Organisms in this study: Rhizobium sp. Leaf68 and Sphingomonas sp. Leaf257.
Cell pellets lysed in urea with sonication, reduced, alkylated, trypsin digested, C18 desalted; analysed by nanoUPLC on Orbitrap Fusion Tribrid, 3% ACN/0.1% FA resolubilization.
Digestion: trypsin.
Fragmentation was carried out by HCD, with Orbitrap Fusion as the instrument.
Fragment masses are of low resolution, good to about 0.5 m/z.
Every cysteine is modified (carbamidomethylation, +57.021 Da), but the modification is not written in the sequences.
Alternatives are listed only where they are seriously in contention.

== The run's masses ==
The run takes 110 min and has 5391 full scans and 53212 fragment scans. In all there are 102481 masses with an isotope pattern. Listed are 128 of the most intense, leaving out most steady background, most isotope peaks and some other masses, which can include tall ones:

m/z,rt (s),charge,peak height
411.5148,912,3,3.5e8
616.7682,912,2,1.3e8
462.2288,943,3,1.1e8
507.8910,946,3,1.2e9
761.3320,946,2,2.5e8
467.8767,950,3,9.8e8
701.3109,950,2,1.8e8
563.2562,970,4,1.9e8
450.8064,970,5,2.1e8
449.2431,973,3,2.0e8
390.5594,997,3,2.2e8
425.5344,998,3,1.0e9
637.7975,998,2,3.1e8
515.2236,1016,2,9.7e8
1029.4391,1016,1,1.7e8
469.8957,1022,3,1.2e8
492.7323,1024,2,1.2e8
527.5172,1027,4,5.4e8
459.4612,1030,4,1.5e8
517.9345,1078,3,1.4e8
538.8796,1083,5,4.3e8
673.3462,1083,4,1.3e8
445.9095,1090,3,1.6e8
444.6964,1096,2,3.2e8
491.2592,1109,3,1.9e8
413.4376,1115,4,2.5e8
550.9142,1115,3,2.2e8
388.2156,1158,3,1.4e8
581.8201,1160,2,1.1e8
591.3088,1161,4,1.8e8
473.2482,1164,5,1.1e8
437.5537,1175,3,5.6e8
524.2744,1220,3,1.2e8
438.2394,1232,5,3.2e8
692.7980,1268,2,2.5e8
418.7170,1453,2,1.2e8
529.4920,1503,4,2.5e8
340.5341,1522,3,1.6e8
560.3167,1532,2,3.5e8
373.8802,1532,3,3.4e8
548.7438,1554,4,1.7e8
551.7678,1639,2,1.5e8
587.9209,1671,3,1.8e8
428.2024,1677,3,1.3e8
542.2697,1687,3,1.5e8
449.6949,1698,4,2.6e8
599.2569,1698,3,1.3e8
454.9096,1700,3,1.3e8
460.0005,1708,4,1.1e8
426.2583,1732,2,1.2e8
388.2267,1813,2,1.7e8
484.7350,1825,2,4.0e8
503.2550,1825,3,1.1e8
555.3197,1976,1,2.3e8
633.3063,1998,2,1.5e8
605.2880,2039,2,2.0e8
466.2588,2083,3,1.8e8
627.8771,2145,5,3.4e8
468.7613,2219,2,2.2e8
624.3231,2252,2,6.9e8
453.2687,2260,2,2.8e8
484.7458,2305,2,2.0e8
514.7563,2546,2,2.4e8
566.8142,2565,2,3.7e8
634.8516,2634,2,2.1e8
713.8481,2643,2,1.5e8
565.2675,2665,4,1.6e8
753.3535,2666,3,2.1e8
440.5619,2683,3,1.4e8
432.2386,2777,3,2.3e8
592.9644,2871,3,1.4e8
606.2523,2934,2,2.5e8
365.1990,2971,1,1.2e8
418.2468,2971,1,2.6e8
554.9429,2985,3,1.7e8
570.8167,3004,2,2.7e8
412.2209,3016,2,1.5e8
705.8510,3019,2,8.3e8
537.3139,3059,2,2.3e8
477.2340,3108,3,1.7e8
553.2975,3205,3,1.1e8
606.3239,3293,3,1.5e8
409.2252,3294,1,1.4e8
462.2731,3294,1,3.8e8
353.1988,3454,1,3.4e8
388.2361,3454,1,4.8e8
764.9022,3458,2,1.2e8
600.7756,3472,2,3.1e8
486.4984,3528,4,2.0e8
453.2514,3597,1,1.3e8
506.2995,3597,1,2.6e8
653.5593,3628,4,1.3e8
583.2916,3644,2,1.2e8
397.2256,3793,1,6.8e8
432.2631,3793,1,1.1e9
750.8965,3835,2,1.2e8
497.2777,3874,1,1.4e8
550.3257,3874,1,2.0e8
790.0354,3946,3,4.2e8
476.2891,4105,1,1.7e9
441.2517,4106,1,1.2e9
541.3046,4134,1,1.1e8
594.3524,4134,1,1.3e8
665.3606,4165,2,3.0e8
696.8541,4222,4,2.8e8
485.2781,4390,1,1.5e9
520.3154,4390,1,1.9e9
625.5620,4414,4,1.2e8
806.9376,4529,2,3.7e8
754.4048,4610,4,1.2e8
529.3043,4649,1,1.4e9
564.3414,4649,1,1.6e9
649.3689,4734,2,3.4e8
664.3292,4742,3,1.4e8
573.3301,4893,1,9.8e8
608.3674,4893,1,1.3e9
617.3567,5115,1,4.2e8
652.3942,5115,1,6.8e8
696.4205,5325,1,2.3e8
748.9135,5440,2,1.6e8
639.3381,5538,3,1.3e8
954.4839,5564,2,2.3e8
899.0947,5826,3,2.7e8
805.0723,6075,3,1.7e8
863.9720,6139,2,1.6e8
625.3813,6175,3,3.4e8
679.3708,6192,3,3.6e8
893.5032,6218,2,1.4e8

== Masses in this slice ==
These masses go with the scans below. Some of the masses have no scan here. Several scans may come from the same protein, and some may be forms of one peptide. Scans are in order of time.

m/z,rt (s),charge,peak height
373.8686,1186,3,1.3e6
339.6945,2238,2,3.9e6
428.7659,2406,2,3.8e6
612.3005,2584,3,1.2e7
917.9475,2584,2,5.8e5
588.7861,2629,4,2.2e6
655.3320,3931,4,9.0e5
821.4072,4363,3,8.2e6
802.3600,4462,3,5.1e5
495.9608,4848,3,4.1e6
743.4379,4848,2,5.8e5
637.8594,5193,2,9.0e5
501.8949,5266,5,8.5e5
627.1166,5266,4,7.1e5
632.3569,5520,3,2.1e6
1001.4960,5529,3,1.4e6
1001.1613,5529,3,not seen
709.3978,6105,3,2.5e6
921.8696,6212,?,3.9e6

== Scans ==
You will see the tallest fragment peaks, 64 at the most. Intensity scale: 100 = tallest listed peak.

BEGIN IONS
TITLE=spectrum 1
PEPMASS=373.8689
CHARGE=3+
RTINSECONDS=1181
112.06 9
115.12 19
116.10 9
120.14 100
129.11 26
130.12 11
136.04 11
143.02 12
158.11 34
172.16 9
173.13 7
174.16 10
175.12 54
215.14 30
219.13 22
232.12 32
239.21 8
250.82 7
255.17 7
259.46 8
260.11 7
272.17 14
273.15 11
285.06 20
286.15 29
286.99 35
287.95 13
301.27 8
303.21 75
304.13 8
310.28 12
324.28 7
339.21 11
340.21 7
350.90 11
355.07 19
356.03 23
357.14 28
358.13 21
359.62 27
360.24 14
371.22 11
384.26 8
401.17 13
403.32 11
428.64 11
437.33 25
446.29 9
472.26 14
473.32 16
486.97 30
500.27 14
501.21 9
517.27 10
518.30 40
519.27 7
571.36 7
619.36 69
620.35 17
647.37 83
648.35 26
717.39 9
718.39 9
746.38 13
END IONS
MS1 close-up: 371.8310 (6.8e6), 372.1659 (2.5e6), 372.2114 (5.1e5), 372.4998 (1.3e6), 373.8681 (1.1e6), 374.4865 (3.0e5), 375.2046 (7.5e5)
Sequence: FVRDEVAAGR
Reliability: 0.99
Protein: TonB C-terminal domain-containing protein (N4G62_07000, A0ABU5LPA2, Sphingomonas sanguinis)
Identified fragments: 175.12 [y1] | 232.12 [y2] | 303.21 [y3] | 717.39 [y7] | 437.33 [y8++] | 486.97 [y9++] | 403.32 [b3] | 518.30 [b4] | 647.37 [b5] | 324.28 [b5++] | 746.38 [b6] | 158.11 [y1-NH3] | 215.14 [y2-NH3] | 500.27 [b4-H2O] | 473.32 [y5 or b9++] | 120.14 [immonium F] | 519.27 [b4 iso1] | 648.35 [b5 iso1]

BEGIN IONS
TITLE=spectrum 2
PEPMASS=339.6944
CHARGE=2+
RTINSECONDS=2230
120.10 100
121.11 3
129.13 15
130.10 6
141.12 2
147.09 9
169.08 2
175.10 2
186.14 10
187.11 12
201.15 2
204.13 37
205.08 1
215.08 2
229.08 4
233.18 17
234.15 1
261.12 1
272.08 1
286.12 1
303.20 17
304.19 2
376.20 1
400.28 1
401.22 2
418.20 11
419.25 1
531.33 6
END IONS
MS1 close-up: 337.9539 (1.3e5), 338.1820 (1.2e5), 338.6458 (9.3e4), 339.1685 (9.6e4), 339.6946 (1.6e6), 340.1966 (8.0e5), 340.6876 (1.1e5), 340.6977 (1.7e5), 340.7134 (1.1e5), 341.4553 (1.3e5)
Sequence: FLGAGLT
Reliability: 0.80
Protein: ABC transporter permease (A4U53_12405, A0A179C046, Rhizobium leguminosarum), if the peptide is right
Identified fragments: 418.20 [y5] | 401.22 [y5-NH3] | 233.18 [y2 or a2] | 419.25 [y5 iso1]

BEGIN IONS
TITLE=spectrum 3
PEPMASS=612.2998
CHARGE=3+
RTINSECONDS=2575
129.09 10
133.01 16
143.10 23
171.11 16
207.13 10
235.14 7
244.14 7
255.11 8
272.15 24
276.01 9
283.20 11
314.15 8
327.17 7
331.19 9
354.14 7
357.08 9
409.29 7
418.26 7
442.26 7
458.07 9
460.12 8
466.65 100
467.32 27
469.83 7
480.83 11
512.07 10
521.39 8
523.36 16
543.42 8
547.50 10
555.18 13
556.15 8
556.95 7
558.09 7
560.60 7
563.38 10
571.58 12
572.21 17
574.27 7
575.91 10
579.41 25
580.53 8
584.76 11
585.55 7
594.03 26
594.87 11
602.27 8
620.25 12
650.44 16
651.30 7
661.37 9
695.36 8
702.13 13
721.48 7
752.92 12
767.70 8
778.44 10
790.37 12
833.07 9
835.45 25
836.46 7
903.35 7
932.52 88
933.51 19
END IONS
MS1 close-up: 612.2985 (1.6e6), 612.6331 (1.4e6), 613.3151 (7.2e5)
Sequence: VACDGATDIPGGAALGHPR
Reliability: 0.99
Protein: Zinc-finger domain-containing protein (HKX05_11920, A0A7Y7QUY4, Sphingomonas sanguinis)
Identified fragments: 272.15 [y2] | 409.29 [y3] | 579.41 [y5] | 650.44 [y6] | 721.48 [y7] | 778.44 [y8] | 835.45 [y9] | 932.52 [y10] | 466.65 [y10++] | 523.36 [y11++] | 695.36 [y15++] | 752.92 [y16++] | 833.07 [y17++] | 171.11 [b2] | 331.19 [b3] | 574.27 [b6] | 790.37 [b8] | 903.35 [b9] | 255.11 [y2-NH3] | 143.10 [a2] | 580.53 [y5 iso1] | 651.30 [y6 iso1] | 836.46 [y9 iso1] | 933.51 [y10 iso1]

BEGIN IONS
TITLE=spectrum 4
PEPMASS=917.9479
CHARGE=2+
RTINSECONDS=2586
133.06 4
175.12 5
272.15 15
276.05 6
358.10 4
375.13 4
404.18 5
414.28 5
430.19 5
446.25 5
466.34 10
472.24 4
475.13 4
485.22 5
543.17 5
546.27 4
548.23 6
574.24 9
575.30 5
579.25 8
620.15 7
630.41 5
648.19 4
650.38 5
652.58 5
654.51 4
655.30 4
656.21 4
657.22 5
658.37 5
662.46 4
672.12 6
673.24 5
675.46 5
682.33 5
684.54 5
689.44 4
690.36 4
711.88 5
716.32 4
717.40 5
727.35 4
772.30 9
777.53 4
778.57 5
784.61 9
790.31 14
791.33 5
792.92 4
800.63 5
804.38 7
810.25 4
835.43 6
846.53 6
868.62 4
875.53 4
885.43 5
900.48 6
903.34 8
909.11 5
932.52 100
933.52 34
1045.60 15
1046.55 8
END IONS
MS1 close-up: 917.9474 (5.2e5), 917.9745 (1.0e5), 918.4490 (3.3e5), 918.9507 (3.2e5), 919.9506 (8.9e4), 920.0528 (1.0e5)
The same neutral mass as scan 3, in a different charge state and at about the same time. Recurring here: scan 3's b8, b9, y2, y5, y6, y8, y9 and y10.
Sequence: VACDGATDIPGGAALGHPR
Reliability: 0.99
Protein: Zinc-finger domain-containing protein (HKX05_11920, A0A7Y7QUY4, Sphingomonas sanguinis)
Identified fragments: 175.12 [y1] | 272.15 [y2] | 466.34 [y4] | 579.25 [y5] | 650.38 [y6] | 778.57 [y8] | 835.43 [y9] | 932.52 [y10] | 1045.60 [y11] | 446.25 [b4] | 574.24 [b6] | 790.31 [b8] | 903.34 [b9] | 485.22 [b5-H2O] | 657.22 [b7-H2O] | 772.30 [b8-H2O] | 885.43 [b9-H2O] | 475.13 [a5] | 546.27 [a6] | 791.33 [b8 iso1] | 933.52 [y10 iso1] | 1046.55 [y11 iso1]

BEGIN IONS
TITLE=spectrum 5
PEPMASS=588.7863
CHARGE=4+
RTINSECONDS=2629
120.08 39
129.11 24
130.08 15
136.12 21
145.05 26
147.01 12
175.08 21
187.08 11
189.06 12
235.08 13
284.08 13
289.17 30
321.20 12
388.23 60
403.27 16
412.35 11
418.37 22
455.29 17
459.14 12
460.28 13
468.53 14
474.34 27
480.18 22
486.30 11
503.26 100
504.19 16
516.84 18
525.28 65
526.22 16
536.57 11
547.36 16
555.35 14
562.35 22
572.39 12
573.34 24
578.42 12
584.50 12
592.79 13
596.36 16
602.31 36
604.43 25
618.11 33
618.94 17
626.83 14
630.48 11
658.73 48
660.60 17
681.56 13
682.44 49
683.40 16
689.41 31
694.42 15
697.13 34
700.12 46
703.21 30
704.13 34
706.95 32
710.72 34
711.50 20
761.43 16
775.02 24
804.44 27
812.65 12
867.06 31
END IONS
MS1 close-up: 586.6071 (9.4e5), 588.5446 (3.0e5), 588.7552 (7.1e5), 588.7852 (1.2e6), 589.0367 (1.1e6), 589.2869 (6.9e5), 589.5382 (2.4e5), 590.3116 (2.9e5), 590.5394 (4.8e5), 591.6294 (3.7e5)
Sequence: RGFVLHSHDWQGQDSVDVGGR
Reliability: 0.99
Protein: UPF0301 protein N4G62_06170 (N4G62_06170, A0ABU5LNV9, Sphingomonas sanguinis)
Identified fragments: 175.08 [y1] | 289.17 [y3] | 145.05 [y3++] | 388.23 [y4] | 503.26 [y5] | 602.31 [y6] | 689.41 [y7] | 804.44 [y8] | 460.28 [b4] | 573.34 [b5] | 525.28 [b9++] | 618.11 [b10++] | 682.44 [b11++] | 710.72 [b12++] | 775.02 [b13++] | 867.06 [b15-H2O++] | 129.11 [a1] | 555.35 [b5-H2O or b14+++] | 120.08 [immonium F] | 504.19 [y5 iso1]

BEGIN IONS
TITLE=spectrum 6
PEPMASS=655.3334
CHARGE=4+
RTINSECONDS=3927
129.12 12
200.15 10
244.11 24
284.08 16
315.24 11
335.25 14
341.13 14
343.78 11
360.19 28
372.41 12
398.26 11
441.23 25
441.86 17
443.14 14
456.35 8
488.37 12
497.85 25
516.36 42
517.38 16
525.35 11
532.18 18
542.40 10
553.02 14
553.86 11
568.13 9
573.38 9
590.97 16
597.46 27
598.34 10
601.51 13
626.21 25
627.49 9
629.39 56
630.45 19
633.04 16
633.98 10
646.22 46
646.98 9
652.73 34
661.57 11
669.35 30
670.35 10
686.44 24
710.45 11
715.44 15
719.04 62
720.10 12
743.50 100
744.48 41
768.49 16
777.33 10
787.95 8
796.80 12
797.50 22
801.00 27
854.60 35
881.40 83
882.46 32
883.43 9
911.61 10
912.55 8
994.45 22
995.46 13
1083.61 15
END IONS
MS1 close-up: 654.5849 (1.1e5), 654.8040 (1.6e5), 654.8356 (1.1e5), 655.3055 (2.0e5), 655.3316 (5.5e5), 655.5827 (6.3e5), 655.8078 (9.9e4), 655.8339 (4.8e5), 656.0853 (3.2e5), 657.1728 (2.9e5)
Sequence: RFVLIGGPADGVDQAQLPDHGDGAGR
Reliability: 0.99
Protein: Zinc-finger domain-containing protein (HKX05_11920, A0A7Y7QUY4, Sphingomonas sanguinis)
Identified fragments: 360.19 [y4] | 532.18 [y6] | 669.35 [y7] | 881.40 [y9] | 994.45 [y10] | 497.85 [y10++] | 597.46 [y12++] | 661.57 [y13++] | 719.04 [y14++] | 768.49 [y15++] | 854.60 [y17++] | 516.36 [b4] | 629.39 [b5] | 315.24 [b5++] | 686.44 [b6] | 343.78 [b6++] | 743.50 [b7] | 372.41 [b7++] | 911.61 [b9] | 456.35 [b9++] | 1083.61 [b11] | 542.40 [b11++] | 129.12 [a1] | 488.37 [a4] | 441.23 [y9++ or y13+++] | 715.44 [a7 or b21+++] | 796.80 [y16++ or b24+++] | 517.38 [b4 iso1] | 630.45 [b5 iso1] | 670.35 [y7 iso1] | 744.48 [b7 iso1] | 882.46 [y9 iso1]

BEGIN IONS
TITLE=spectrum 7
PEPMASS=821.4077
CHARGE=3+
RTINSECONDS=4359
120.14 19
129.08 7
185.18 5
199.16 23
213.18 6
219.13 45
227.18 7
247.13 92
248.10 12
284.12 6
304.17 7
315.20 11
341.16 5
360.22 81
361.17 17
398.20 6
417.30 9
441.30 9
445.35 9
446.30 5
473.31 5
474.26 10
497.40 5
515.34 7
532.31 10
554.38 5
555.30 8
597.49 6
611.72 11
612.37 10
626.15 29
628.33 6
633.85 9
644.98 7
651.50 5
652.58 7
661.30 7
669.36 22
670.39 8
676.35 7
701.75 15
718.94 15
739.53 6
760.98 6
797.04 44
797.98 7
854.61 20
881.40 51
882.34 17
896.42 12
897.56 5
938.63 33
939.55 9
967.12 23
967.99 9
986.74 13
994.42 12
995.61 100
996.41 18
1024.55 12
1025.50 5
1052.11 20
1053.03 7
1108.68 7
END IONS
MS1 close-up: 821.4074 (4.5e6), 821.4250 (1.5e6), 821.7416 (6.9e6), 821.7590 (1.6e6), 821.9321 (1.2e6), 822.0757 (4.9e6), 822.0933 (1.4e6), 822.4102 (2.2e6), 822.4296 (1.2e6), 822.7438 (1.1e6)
Compared with scan 6, the neutral mass is about 156.10 Da lighter. Recurring here: that scan's y6, y7, y9, y10, y12++, y13++, y14++ and y17++. Shifted by that mass: scan 6's b5 to 473.31 (b4 here).
Sequence: FVLIGGPADGVDQAQLPDHGDGAGR
Reliability: 0.99
Protein: Zinc-finger domain-containing protein (HKX05_11920, A0A7Y7QUY4, Sphingomonas sanguinis)
Identified fragments: 532.31 [y6] | 669.36 [y7] | 881.40 [y9] | 994.42 [y10] | 597.49 [y12++] | 661.30 [y13++] | 718.94 [y14++] | 797.04 [y16++] | 854.61 [y17++] | 938.63 [y19++] | 967.12 [y20++] | 995.61 [y21++] | 701.75 [y22+++] | 1108.68 [y23++] | 247.13 [b2] | 473.31 [b4] | 219.13 [a2] | 445.35 [a4] | 360.22 [y4 or b3] | 441.30 [y9++ or y13+++] | 626.15 [y19+++ or b13-H2O++] | 1052.11 [y22++ or b21++] | 120.14 [immonium F] | 670.39 [y7 iso1] | 882.34 [y9 iso1]

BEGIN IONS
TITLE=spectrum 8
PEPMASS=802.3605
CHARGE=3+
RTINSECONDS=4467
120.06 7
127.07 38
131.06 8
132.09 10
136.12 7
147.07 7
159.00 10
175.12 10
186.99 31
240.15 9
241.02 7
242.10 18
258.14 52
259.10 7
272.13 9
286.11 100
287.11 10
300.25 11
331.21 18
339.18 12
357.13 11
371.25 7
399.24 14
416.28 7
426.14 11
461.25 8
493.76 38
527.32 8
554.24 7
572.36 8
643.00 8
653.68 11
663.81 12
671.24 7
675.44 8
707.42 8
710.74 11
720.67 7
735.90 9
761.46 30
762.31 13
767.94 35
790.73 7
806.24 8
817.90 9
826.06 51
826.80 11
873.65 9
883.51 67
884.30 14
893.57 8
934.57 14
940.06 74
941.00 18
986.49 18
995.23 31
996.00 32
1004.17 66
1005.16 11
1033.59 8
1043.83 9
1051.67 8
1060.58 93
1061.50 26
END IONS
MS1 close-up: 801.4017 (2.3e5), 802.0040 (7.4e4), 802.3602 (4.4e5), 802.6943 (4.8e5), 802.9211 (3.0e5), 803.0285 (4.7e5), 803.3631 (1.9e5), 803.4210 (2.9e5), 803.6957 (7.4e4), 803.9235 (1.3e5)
Sequence: VWLQIDETGYVDCGYCDRR
Reliability: 0.99
Protein: Zinc-finger domain-containing protein (HKX05_11920, A0A7Y7QUY4, Sphingomonas sanguinis)
Identified fragments: 175.12 [y1] | 331.21 [y2] | 986.49 [y7] | 761.46 [y12++] | 826.06 [y13++] | 883.51 [y14++] | 940.06 [y15++] | 1004.17 [y16++] | 1060.58 [y17++] | 707.42 [y17+++] | 286.11 [b2] | 399.24 [b3] | 527.32 [b4] | 1051.67 [y17-H2O++] | 258.14 [a2] | 371.25 [a3] | 710.74 [y11++ or b12++] | 136.12 [immonium Y] | 159.00 [immonium W]

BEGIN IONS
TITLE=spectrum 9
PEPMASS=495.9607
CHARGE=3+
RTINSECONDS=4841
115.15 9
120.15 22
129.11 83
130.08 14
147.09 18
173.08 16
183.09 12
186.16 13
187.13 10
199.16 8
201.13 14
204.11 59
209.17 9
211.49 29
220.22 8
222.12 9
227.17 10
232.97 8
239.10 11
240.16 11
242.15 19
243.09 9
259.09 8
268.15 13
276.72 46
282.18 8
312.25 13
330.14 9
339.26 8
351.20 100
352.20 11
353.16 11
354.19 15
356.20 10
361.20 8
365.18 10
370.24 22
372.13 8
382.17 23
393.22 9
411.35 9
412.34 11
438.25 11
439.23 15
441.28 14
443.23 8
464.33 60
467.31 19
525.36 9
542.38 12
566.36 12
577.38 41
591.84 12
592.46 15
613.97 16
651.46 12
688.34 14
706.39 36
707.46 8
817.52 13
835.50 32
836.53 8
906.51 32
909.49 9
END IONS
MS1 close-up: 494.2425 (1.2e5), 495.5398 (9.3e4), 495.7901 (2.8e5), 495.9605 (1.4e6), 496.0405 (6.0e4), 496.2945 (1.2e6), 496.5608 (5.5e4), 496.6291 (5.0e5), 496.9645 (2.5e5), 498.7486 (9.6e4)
Sequence: IKQPLAEELLFGK
Reliability: 0.99
Protein: ATP-dependent Clp protease ATP-binding subunit ClpA (clpA, A0ABU5LVB1, Sphingomonas sanguinis)
Identified fragments: 147.09 [y1] | 204.11 [y2] | 351.20 [y3] | 464.33 [y4] | 577.38 [y5] | 706.39 [y6] | 354.19 [y6++] | 835.50 [y7] | 906.51 [y8] | 242.15 [b2] | 370.24 [b3] | 467.31 [b4] | 651.46 [b6] | 909.49 [b8] | 129.11 [y1-H2O] | 120.15 [immonium F] | 707.46 [y6 iso1] | 836.53 [y7 iso1]

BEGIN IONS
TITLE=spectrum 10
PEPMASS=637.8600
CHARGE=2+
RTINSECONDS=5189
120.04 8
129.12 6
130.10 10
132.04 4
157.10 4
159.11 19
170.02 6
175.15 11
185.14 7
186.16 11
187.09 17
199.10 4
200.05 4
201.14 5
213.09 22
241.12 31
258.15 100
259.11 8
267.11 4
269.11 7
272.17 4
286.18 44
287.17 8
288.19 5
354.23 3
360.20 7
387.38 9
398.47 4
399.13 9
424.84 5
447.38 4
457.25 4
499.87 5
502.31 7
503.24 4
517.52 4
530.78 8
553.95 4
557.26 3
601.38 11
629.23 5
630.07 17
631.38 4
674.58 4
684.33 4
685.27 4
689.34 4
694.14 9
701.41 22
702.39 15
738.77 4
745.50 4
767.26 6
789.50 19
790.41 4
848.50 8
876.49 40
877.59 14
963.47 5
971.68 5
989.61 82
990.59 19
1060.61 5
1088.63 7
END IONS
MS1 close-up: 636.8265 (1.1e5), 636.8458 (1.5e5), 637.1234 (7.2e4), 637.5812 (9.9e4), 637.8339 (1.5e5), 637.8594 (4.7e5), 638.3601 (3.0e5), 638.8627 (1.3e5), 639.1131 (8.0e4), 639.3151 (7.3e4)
Sequence: WVLSSTVDVLR
Reliability: 0.99
Protein: UPF0301 protein N4G62_06170 (N4G62_06170, A0ABU5LNV9, Sphingomonas sanguinis)
Identified fragments: 175.15 [y1] | 288.19 [y2] | 387.38 [y3] | 502.31 [y4] | 601.38 [y5] | 702.39 [y6] | 789.50 [y7] | 876.49 [y8] | 989.61 [y9] | 1088.63 [y10] | 286.18 [b2] | 399.13 [b3] | 157.10 [y1-H2O] | 684.33 [y6-H2O] | 258.15 [a2] | 790.41 [y7 iso1] | 877.59 [y8 iso1] | 990.59 [y9 iso1]

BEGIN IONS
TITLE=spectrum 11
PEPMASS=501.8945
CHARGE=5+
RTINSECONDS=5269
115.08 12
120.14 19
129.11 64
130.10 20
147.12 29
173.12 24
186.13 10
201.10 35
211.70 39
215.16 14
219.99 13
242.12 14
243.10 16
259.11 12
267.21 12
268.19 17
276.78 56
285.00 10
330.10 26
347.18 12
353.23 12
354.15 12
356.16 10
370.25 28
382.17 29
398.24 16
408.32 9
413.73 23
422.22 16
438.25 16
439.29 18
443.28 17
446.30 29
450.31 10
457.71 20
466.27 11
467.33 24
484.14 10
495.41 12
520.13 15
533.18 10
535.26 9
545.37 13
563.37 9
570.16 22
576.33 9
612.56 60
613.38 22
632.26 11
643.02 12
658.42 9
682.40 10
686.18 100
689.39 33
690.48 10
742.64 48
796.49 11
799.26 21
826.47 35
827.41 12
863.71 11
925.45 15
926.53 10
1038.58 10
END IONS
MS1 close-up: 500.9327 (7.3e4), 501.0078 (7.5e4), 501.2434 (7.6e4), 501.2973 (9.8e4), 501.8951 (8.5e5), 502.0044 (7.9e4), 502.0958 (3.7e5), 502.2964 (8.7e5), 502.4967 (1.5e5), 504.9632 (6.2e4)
Relative to scan 9, the neutral mass is about 1019.58 Da heavier. Shared peaks include that scan's b2, b3, b4 and y1. Shifted by that mass, divided by the ion's charge: that scan's y6++ to 863.71 (y16++ here).
Sequence: IKQPLAEELLFGKLVHGGEVTVK
Reliability: 0.99
Protein: ATP-dependent Clp protease ATP-binding subunit ClpA (clpA, A0ABU5LVB1, Sphingomonas sanguinis)
Identified fragments: 147.12 [y1] | 347.18 [y3] | 446.30 [y4] | 632.26 [y6] | 689.39 [y7] | 826.47 [y8] | 413.73 [y8++] | 925.45 [y9] | 1038.58 [y10] | 612.56 [y12++] | 686.18 [y13++] | 742.64 [y14++] | 799.26 [y15++] | 863.71 [y16++] | 242.12 [b2] | 370.25 [b3] | 467.33 [b4] | 129.11 [y1-H2O] | 353.23 [b3-NH3] | 450.31 [b4-NH3] | 563.37 [b5-NH3] | 439.29 [a4] | 120.14 [immonium F] | 690.48 [y7 iso1] | 827.41 [y8 iso1] | 926.53 [y9 iso1]

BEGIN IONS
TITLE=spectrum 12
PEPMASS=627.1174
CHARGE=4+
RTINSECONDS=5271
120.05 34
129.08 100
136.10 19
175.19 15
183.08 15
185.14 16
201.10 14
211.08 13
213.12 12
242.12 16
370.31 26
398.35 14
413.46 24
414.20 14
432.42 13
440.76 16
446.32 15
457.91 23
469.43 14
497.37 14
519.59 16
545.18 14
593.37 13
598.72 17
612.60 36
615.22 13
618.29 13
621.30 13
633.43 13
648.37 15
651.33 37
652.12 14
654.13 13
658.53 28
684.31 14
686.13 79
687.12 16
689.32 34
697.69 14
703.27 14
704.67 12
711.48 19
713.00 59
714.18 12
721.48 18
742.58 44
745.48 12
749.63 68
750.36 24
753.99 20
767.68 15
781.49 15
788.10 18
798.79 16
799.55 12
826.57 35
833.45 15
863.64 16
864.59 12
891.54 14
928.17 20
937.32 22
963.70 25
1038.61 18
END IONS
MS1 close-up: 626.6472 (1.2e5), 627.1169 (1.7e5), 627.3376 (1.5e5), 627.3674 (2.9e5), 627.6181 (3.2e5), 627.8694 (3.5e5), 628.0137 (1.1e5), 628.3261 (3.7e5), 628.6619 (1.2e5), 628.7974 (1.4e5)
The same neutral mass as scan 11, at another charge and at about the same time. Shared peaks include that scan's y4, y7, y8, y10, y12++, y13++, y14++ and y16++.
Sequence: IKQPLAEELLFGKLVHGGEVTVK
Reliability: 0.99
Protein: ATP-dependent Clp protease ATP-binding subunit ClpA (clpA, A0ABU5LVB1, Sphingomonas sanguinis)
Identified fragments: 446.32 [y4] | 689.32 [y7] | 826.57 [y8] | 1038.61 [y10] | 612.60 [y12++] | 686.13 [y13++] | 742.58 [y14++] | 863.64 [y16++] | 928.17 [y17++] | 963.70 [y18++] | 713.00 [y20+++] | 242.12 [b2] | 370.31 [b3] | 651.33 [b6] | 129.08 [y1-H2O] | 891.54 [b8-H2O] | 120.05 [immonium F]

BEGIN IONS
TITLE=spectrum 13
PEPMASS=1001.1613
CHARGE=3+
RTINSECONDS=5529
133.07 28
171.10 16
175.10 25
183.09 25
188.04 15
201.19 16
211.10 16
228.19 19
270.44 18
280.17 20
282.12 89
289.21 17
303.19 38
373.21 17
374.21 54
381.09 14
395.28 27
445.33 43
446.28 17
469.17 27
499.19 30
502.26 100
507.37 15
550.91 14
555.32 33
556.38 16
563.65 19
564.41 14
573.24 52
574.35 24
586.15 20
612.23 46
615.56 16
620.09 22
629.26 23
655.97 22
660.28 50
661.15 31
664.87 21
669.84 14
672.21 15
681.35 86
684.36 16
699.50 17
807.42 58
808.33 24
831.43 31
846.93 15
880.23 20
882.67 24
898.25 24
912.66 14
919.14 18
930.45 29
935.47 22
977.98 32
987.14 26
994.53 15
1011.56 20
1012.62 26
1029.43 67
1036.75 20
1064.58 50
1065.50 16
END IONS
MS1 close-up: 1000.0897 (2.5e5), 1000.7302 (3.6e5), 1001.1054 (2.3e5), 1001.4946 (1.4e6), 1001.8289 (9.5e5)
Sequence: ISADGNADSVVPLAIGCPTVEQFSAGAAQR
Reliability: 0.99
Protein: TonB C-terminal domain-containing protein (N4G62_07000, A0ABU5LPA2, Sphingomonas sanguinis)
Identified fragments: 175.10 [y1] | 303.19 [y2] | 374.21 [y3] | 445.33 [y4] | 502.26 [y5] | 573.24 [y6] | 660.28 [y7] | 807.42 [y8] | 935.47 [y9] | 1064.58 [y10] | 681.35 [y13++] | 987.14 [y19++] | 1036.75 [y20++] | 201.19 [b2] | 629.26 [b7] | 831.43 [b9] | 930.45 [b10] | 1029.43 [b11] | 555.32 [y6-H2O] | 183.09 [b2-H2O] | 612.23 [b7-NH3] | 1011.56 [b11-H2O] | 446.28 [y4 iso1] | 556.38 [y6-H2O iso1] | 574.35 [y6 iso1] | 808.33 [y8 iso1] | 1065.50 [y10 iso1]

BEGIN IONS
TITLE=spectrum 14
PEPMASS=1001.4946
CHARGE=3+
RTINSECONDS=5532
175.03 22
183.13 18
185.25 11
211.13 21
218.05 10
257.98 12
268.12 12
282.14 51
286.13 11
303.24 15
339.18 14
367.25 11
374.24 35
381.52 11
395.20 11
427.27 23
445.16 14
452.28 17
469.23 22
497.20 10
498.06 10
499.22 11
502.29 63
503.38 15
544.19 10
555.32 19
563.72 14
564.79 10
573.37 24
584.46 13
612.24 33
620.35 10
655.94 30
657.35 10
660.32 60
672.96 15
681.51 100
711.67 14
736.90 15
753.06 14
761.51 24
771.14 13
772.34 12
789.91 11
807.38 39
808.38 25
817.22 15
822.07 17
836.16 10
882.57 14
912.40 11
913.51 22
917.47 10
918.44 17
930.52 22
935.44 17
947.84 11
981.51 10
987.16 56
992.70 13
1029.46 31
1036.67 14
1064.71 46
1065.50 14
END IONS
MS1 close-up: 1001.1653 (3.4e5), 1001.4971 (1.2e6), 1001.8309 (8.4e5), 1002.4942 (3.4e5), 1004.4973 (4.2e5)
Sequence: ISADGNADSVVPLAIGCPTVEQFSAGAAQR selected as M+1
Reliability: 0.99
Protein: TonB C-terminal domain-containing protein (N4G62_07000, A0ABU5LPA2, Sphingomonas sanguinis)
Identified fragments: 175.03 [y1] | 303.24 [y2] | 374.24 [y3] | 445.16 [y4] | 502.29 [y5] | 573.37 [y6] | 660.32 [y7] | 807.38 [y8] | 935.44 [y9] | 1064.71 [y10] | 681.51 [y13++] | 761.51 [y14++] | 789.91 [y15++] | 987.16 [y19++] | 1036.67 [y20++] | 1029.46 [b11] | 286.13 [y2-NH3] | 427.27 [y4-H2O] | 555.32 [y6-H2O] | 917.47 [y9-H2O] | 918.44 [y9-NH3] | 183.13 [b2-H2O] | 612.24 [b7-NH3] | 912.40 [b10-H2O] | 503.38 [y5 iso1] | 808.38 [y8 iso1]

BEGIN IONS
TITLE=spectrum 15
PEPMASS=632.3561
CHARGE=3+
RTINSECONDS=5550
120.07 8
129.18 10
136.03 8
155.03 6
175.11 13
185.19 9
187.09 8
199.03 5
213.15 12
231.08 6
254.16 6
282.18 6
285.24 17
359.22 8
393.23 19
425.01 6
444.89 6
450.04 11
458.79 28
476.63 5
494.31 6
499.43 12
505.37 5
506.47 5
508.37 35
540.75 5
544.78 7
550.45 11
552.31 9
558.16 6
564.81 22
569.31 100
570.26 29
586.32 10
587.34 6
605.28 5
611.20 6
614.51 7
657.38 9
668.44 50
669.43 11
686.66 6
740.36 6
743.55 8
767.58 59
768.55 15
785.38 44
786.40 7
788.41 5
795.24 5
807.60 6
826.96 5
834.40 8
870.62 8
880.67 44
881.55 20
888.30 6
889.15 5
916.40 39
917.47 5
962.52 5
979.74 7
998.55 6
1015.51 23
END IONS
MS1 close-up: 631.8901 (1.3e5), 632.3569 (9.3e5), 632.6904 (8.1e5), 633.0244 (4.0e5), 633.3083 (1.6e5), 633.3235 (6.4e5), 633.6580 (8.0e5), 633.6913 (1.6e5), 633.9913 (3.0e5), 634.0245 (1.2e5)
Sequence: ARQDDAQMVLVVPLAIR
Reliability: 0.99
Protein: TonB C-terminal domain-containing protein (N4G62_07000, A0ABU5LPA2, Sphingomonas sanguinis)
Identified fragments: 175.11 [y1] | 359.22 [y3] | 569.31 [y5] | 285.24 [y5++] | 668.44 [y6] | 767.58 [y7] | 880.67 [y8] | 979.74 [y9] | 834.40 [y15++] | 586.32 [b5] | 657.38 [b6] | 785.38 [b7] | 393.23 [b7++] | 916.40 [b8] | 458.79 [b8++] | 1015.51 [b9] | 508.37 [b9++] | 564.81 [b10++] | 614.51 [b11++] | 552.31 [y5-NH3] | 499.43 [b9-H2O++] | 570.26 [y5 iso1] | 669.43 [y6 iso1] | 768.55 [y7 iso1] | 786.40 [b7 iso1] | 881.55 [y8 iso1] | 917.47 [b8 iso1]

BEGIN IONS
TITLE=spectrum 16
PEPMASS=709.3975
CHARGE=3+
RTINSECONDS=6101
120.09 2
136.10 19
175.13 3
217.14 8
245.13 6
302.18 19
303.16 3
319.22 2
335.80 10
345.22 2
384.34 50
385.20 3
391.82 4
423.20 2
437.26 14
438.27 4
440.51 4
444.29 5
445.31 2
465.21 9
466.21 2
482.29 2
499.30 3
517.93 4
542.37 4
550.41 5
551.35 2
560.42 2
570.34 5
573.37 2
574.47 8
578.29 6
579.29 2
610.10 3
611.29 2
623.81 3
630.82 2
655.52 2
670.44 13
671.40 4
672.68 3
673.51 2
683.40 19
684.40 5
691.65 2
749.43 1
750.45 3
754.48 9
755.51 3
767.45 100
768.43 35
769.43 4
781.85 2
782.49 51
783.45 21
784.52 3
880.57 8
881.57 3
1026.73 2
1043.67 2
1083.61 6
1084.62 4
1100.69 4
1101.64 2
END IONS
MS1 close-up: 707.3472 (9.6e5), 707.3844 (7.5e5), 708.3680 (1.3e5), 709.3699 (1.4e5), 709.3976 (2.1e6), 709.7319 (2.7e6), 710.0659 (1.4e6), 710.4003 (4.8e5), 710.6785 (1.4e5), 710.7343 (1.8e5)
Sequence: NRLDAIVPFGYLPPEVVAR
Reliability: 0.99
Protein: ATP-dependent Clp protease ATP-binding subunit ClpA (clpA, A0ABU5LVB1, Sphingomonas sanguinis)
Identified fragments: 175.13 [y1] | 345.22 [y3] | 444.29 [y4] | 573.37 [y5] | 670.44 [y6] | 335.80 [y6++] | 767.45 [y7] | 880.57 [y8] | 1043.67 [y9] | 1100.69 [y10] | 384.34 [b3] | 499.30 [b4] | 570.34 [b5] | 683.40 [b6] | 782.49 [b7] | 391.82 [b7++] | 1083.61 [b10] | 750.45 [y7-NH3] | 482.29 [b4-NH3] | 754.48 [a7] | 120.09 [immonium F] | 136.10 [immonium Y] | 385.20 [b3 iso1] | 445.31 [y4 iso1] | 671.40 [y6 iso1] | 684.40 [b6 iso1] | 768.43 [y7 iso1] | 783.45 [b7 iso1] | 881.57 [y8 iso1] | 1084.62 [b10 iso1] | 1101.64 [y10 iso1]

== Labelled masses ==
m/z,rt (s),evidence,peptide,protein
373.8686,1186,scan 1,FVRDEVAAGR,TonB C-terminal domain-containing protein (A0ABU5LPA2)
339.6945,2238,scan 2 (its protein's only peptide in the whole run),FLGAGLT (uncertain),"ABC transporter permease (A0A179C046), if the peptide is right (rests on one peptide)"
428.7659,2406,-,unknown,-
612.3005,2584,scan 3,VACDGATDIPGGAALGHPR,Zinc-finger domain-containing protein (A0A7Y7QUY4)
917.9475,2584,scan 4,VACDGATDIPGGAALGHPR,Zinc-finger domain-containing protein (A0A7Y7QUY4)
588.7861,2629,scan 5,RGFVLHSHDWQGQDSVDVGGR,UPF0301 protein N4G62_06170 (A0ABU5LNV9)
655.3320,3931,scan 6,RFVLIGGPADGVDQAQLPDHGDGAGR,Zinc-finger domain-containing protein (A0A7Y7QUY4)
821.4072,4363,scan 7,FVLIGGPADGVDQAQLPDHGDGAGR,Zinc-finger domain-containing protein (A0A7Y7QUY4)
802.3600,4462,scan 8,VWLQIDETGYVDCGYCDRR,Zinc-finger domain-containing protein (A0A7Y7QUY4)
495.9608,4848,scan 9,IKQPLAEELLFGK,clpA
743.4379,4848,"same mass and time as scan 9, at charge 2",IKQPLAEELLFGK,clpA
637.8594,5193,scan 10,WVLSSTVDVLR,UPF0301 protein N4G62_06170 (A0ABU5LNV9)
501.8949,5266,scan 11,IKQPLAEELLFGKLVHGGEVTVK,clpA
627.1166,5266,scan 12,IKQPLAEELLFGKLVHGGEVTVK,clpA
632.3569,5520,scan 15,ARQDDAQMVLVVPLAIR,TonB C-terminal domain-containing protein (A0ABU5LPA2)
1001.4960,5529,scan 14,ISADGNADSVVPLAIGCPTVEQFSAGAAQR selected as M+1,TonB C-terminal domain-containing protein (A0ABU5LPA2)
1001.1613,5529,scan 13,ISADGNADSVVPLAIGCPTVEQFSAGAAQR,TonB C-terminal domain-containing protein (A0ABU5LPA2)
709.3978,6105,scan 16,NRLDAIVPFGYLPPEVVAR,clpA
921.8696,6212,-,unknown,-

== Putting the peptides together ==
- Scans 1, 13, 14 and 15: 3 peptides of TonB C-terminal domain-containing protein (N4G62_07000, A0ABU5LPA2, Sphingomonas sanguinis). These scans cover residues 57-66 and 70-116 of its 147 residues.
- Scans 3, 4, 6, 7 and 8: 4 peptides of Zinc-finger domain-containing protein (HKX05_11920, A0A7Y7QUY4, Sphingomonas sanguinis). These scans cover residues 15-77 of its 77 residues.
- Scans 5 and 10: 2 peptides of UPF0301 protein N4G62_06170 (N4G62_06170, A0ABU5LNV9, Sphingomonas sanguinis). These scans cover residues 87-118 of its 193 residues.
- Scans 9, 11, 12 and 16: 3 peptides of ATP-dependent Clp protease ATP-binding subunit ClpA (clpA, A0ABU5LVB1, Sphingomonas sanguinis). These scans cover residues 649-667 and 719-741 of its 772 residues.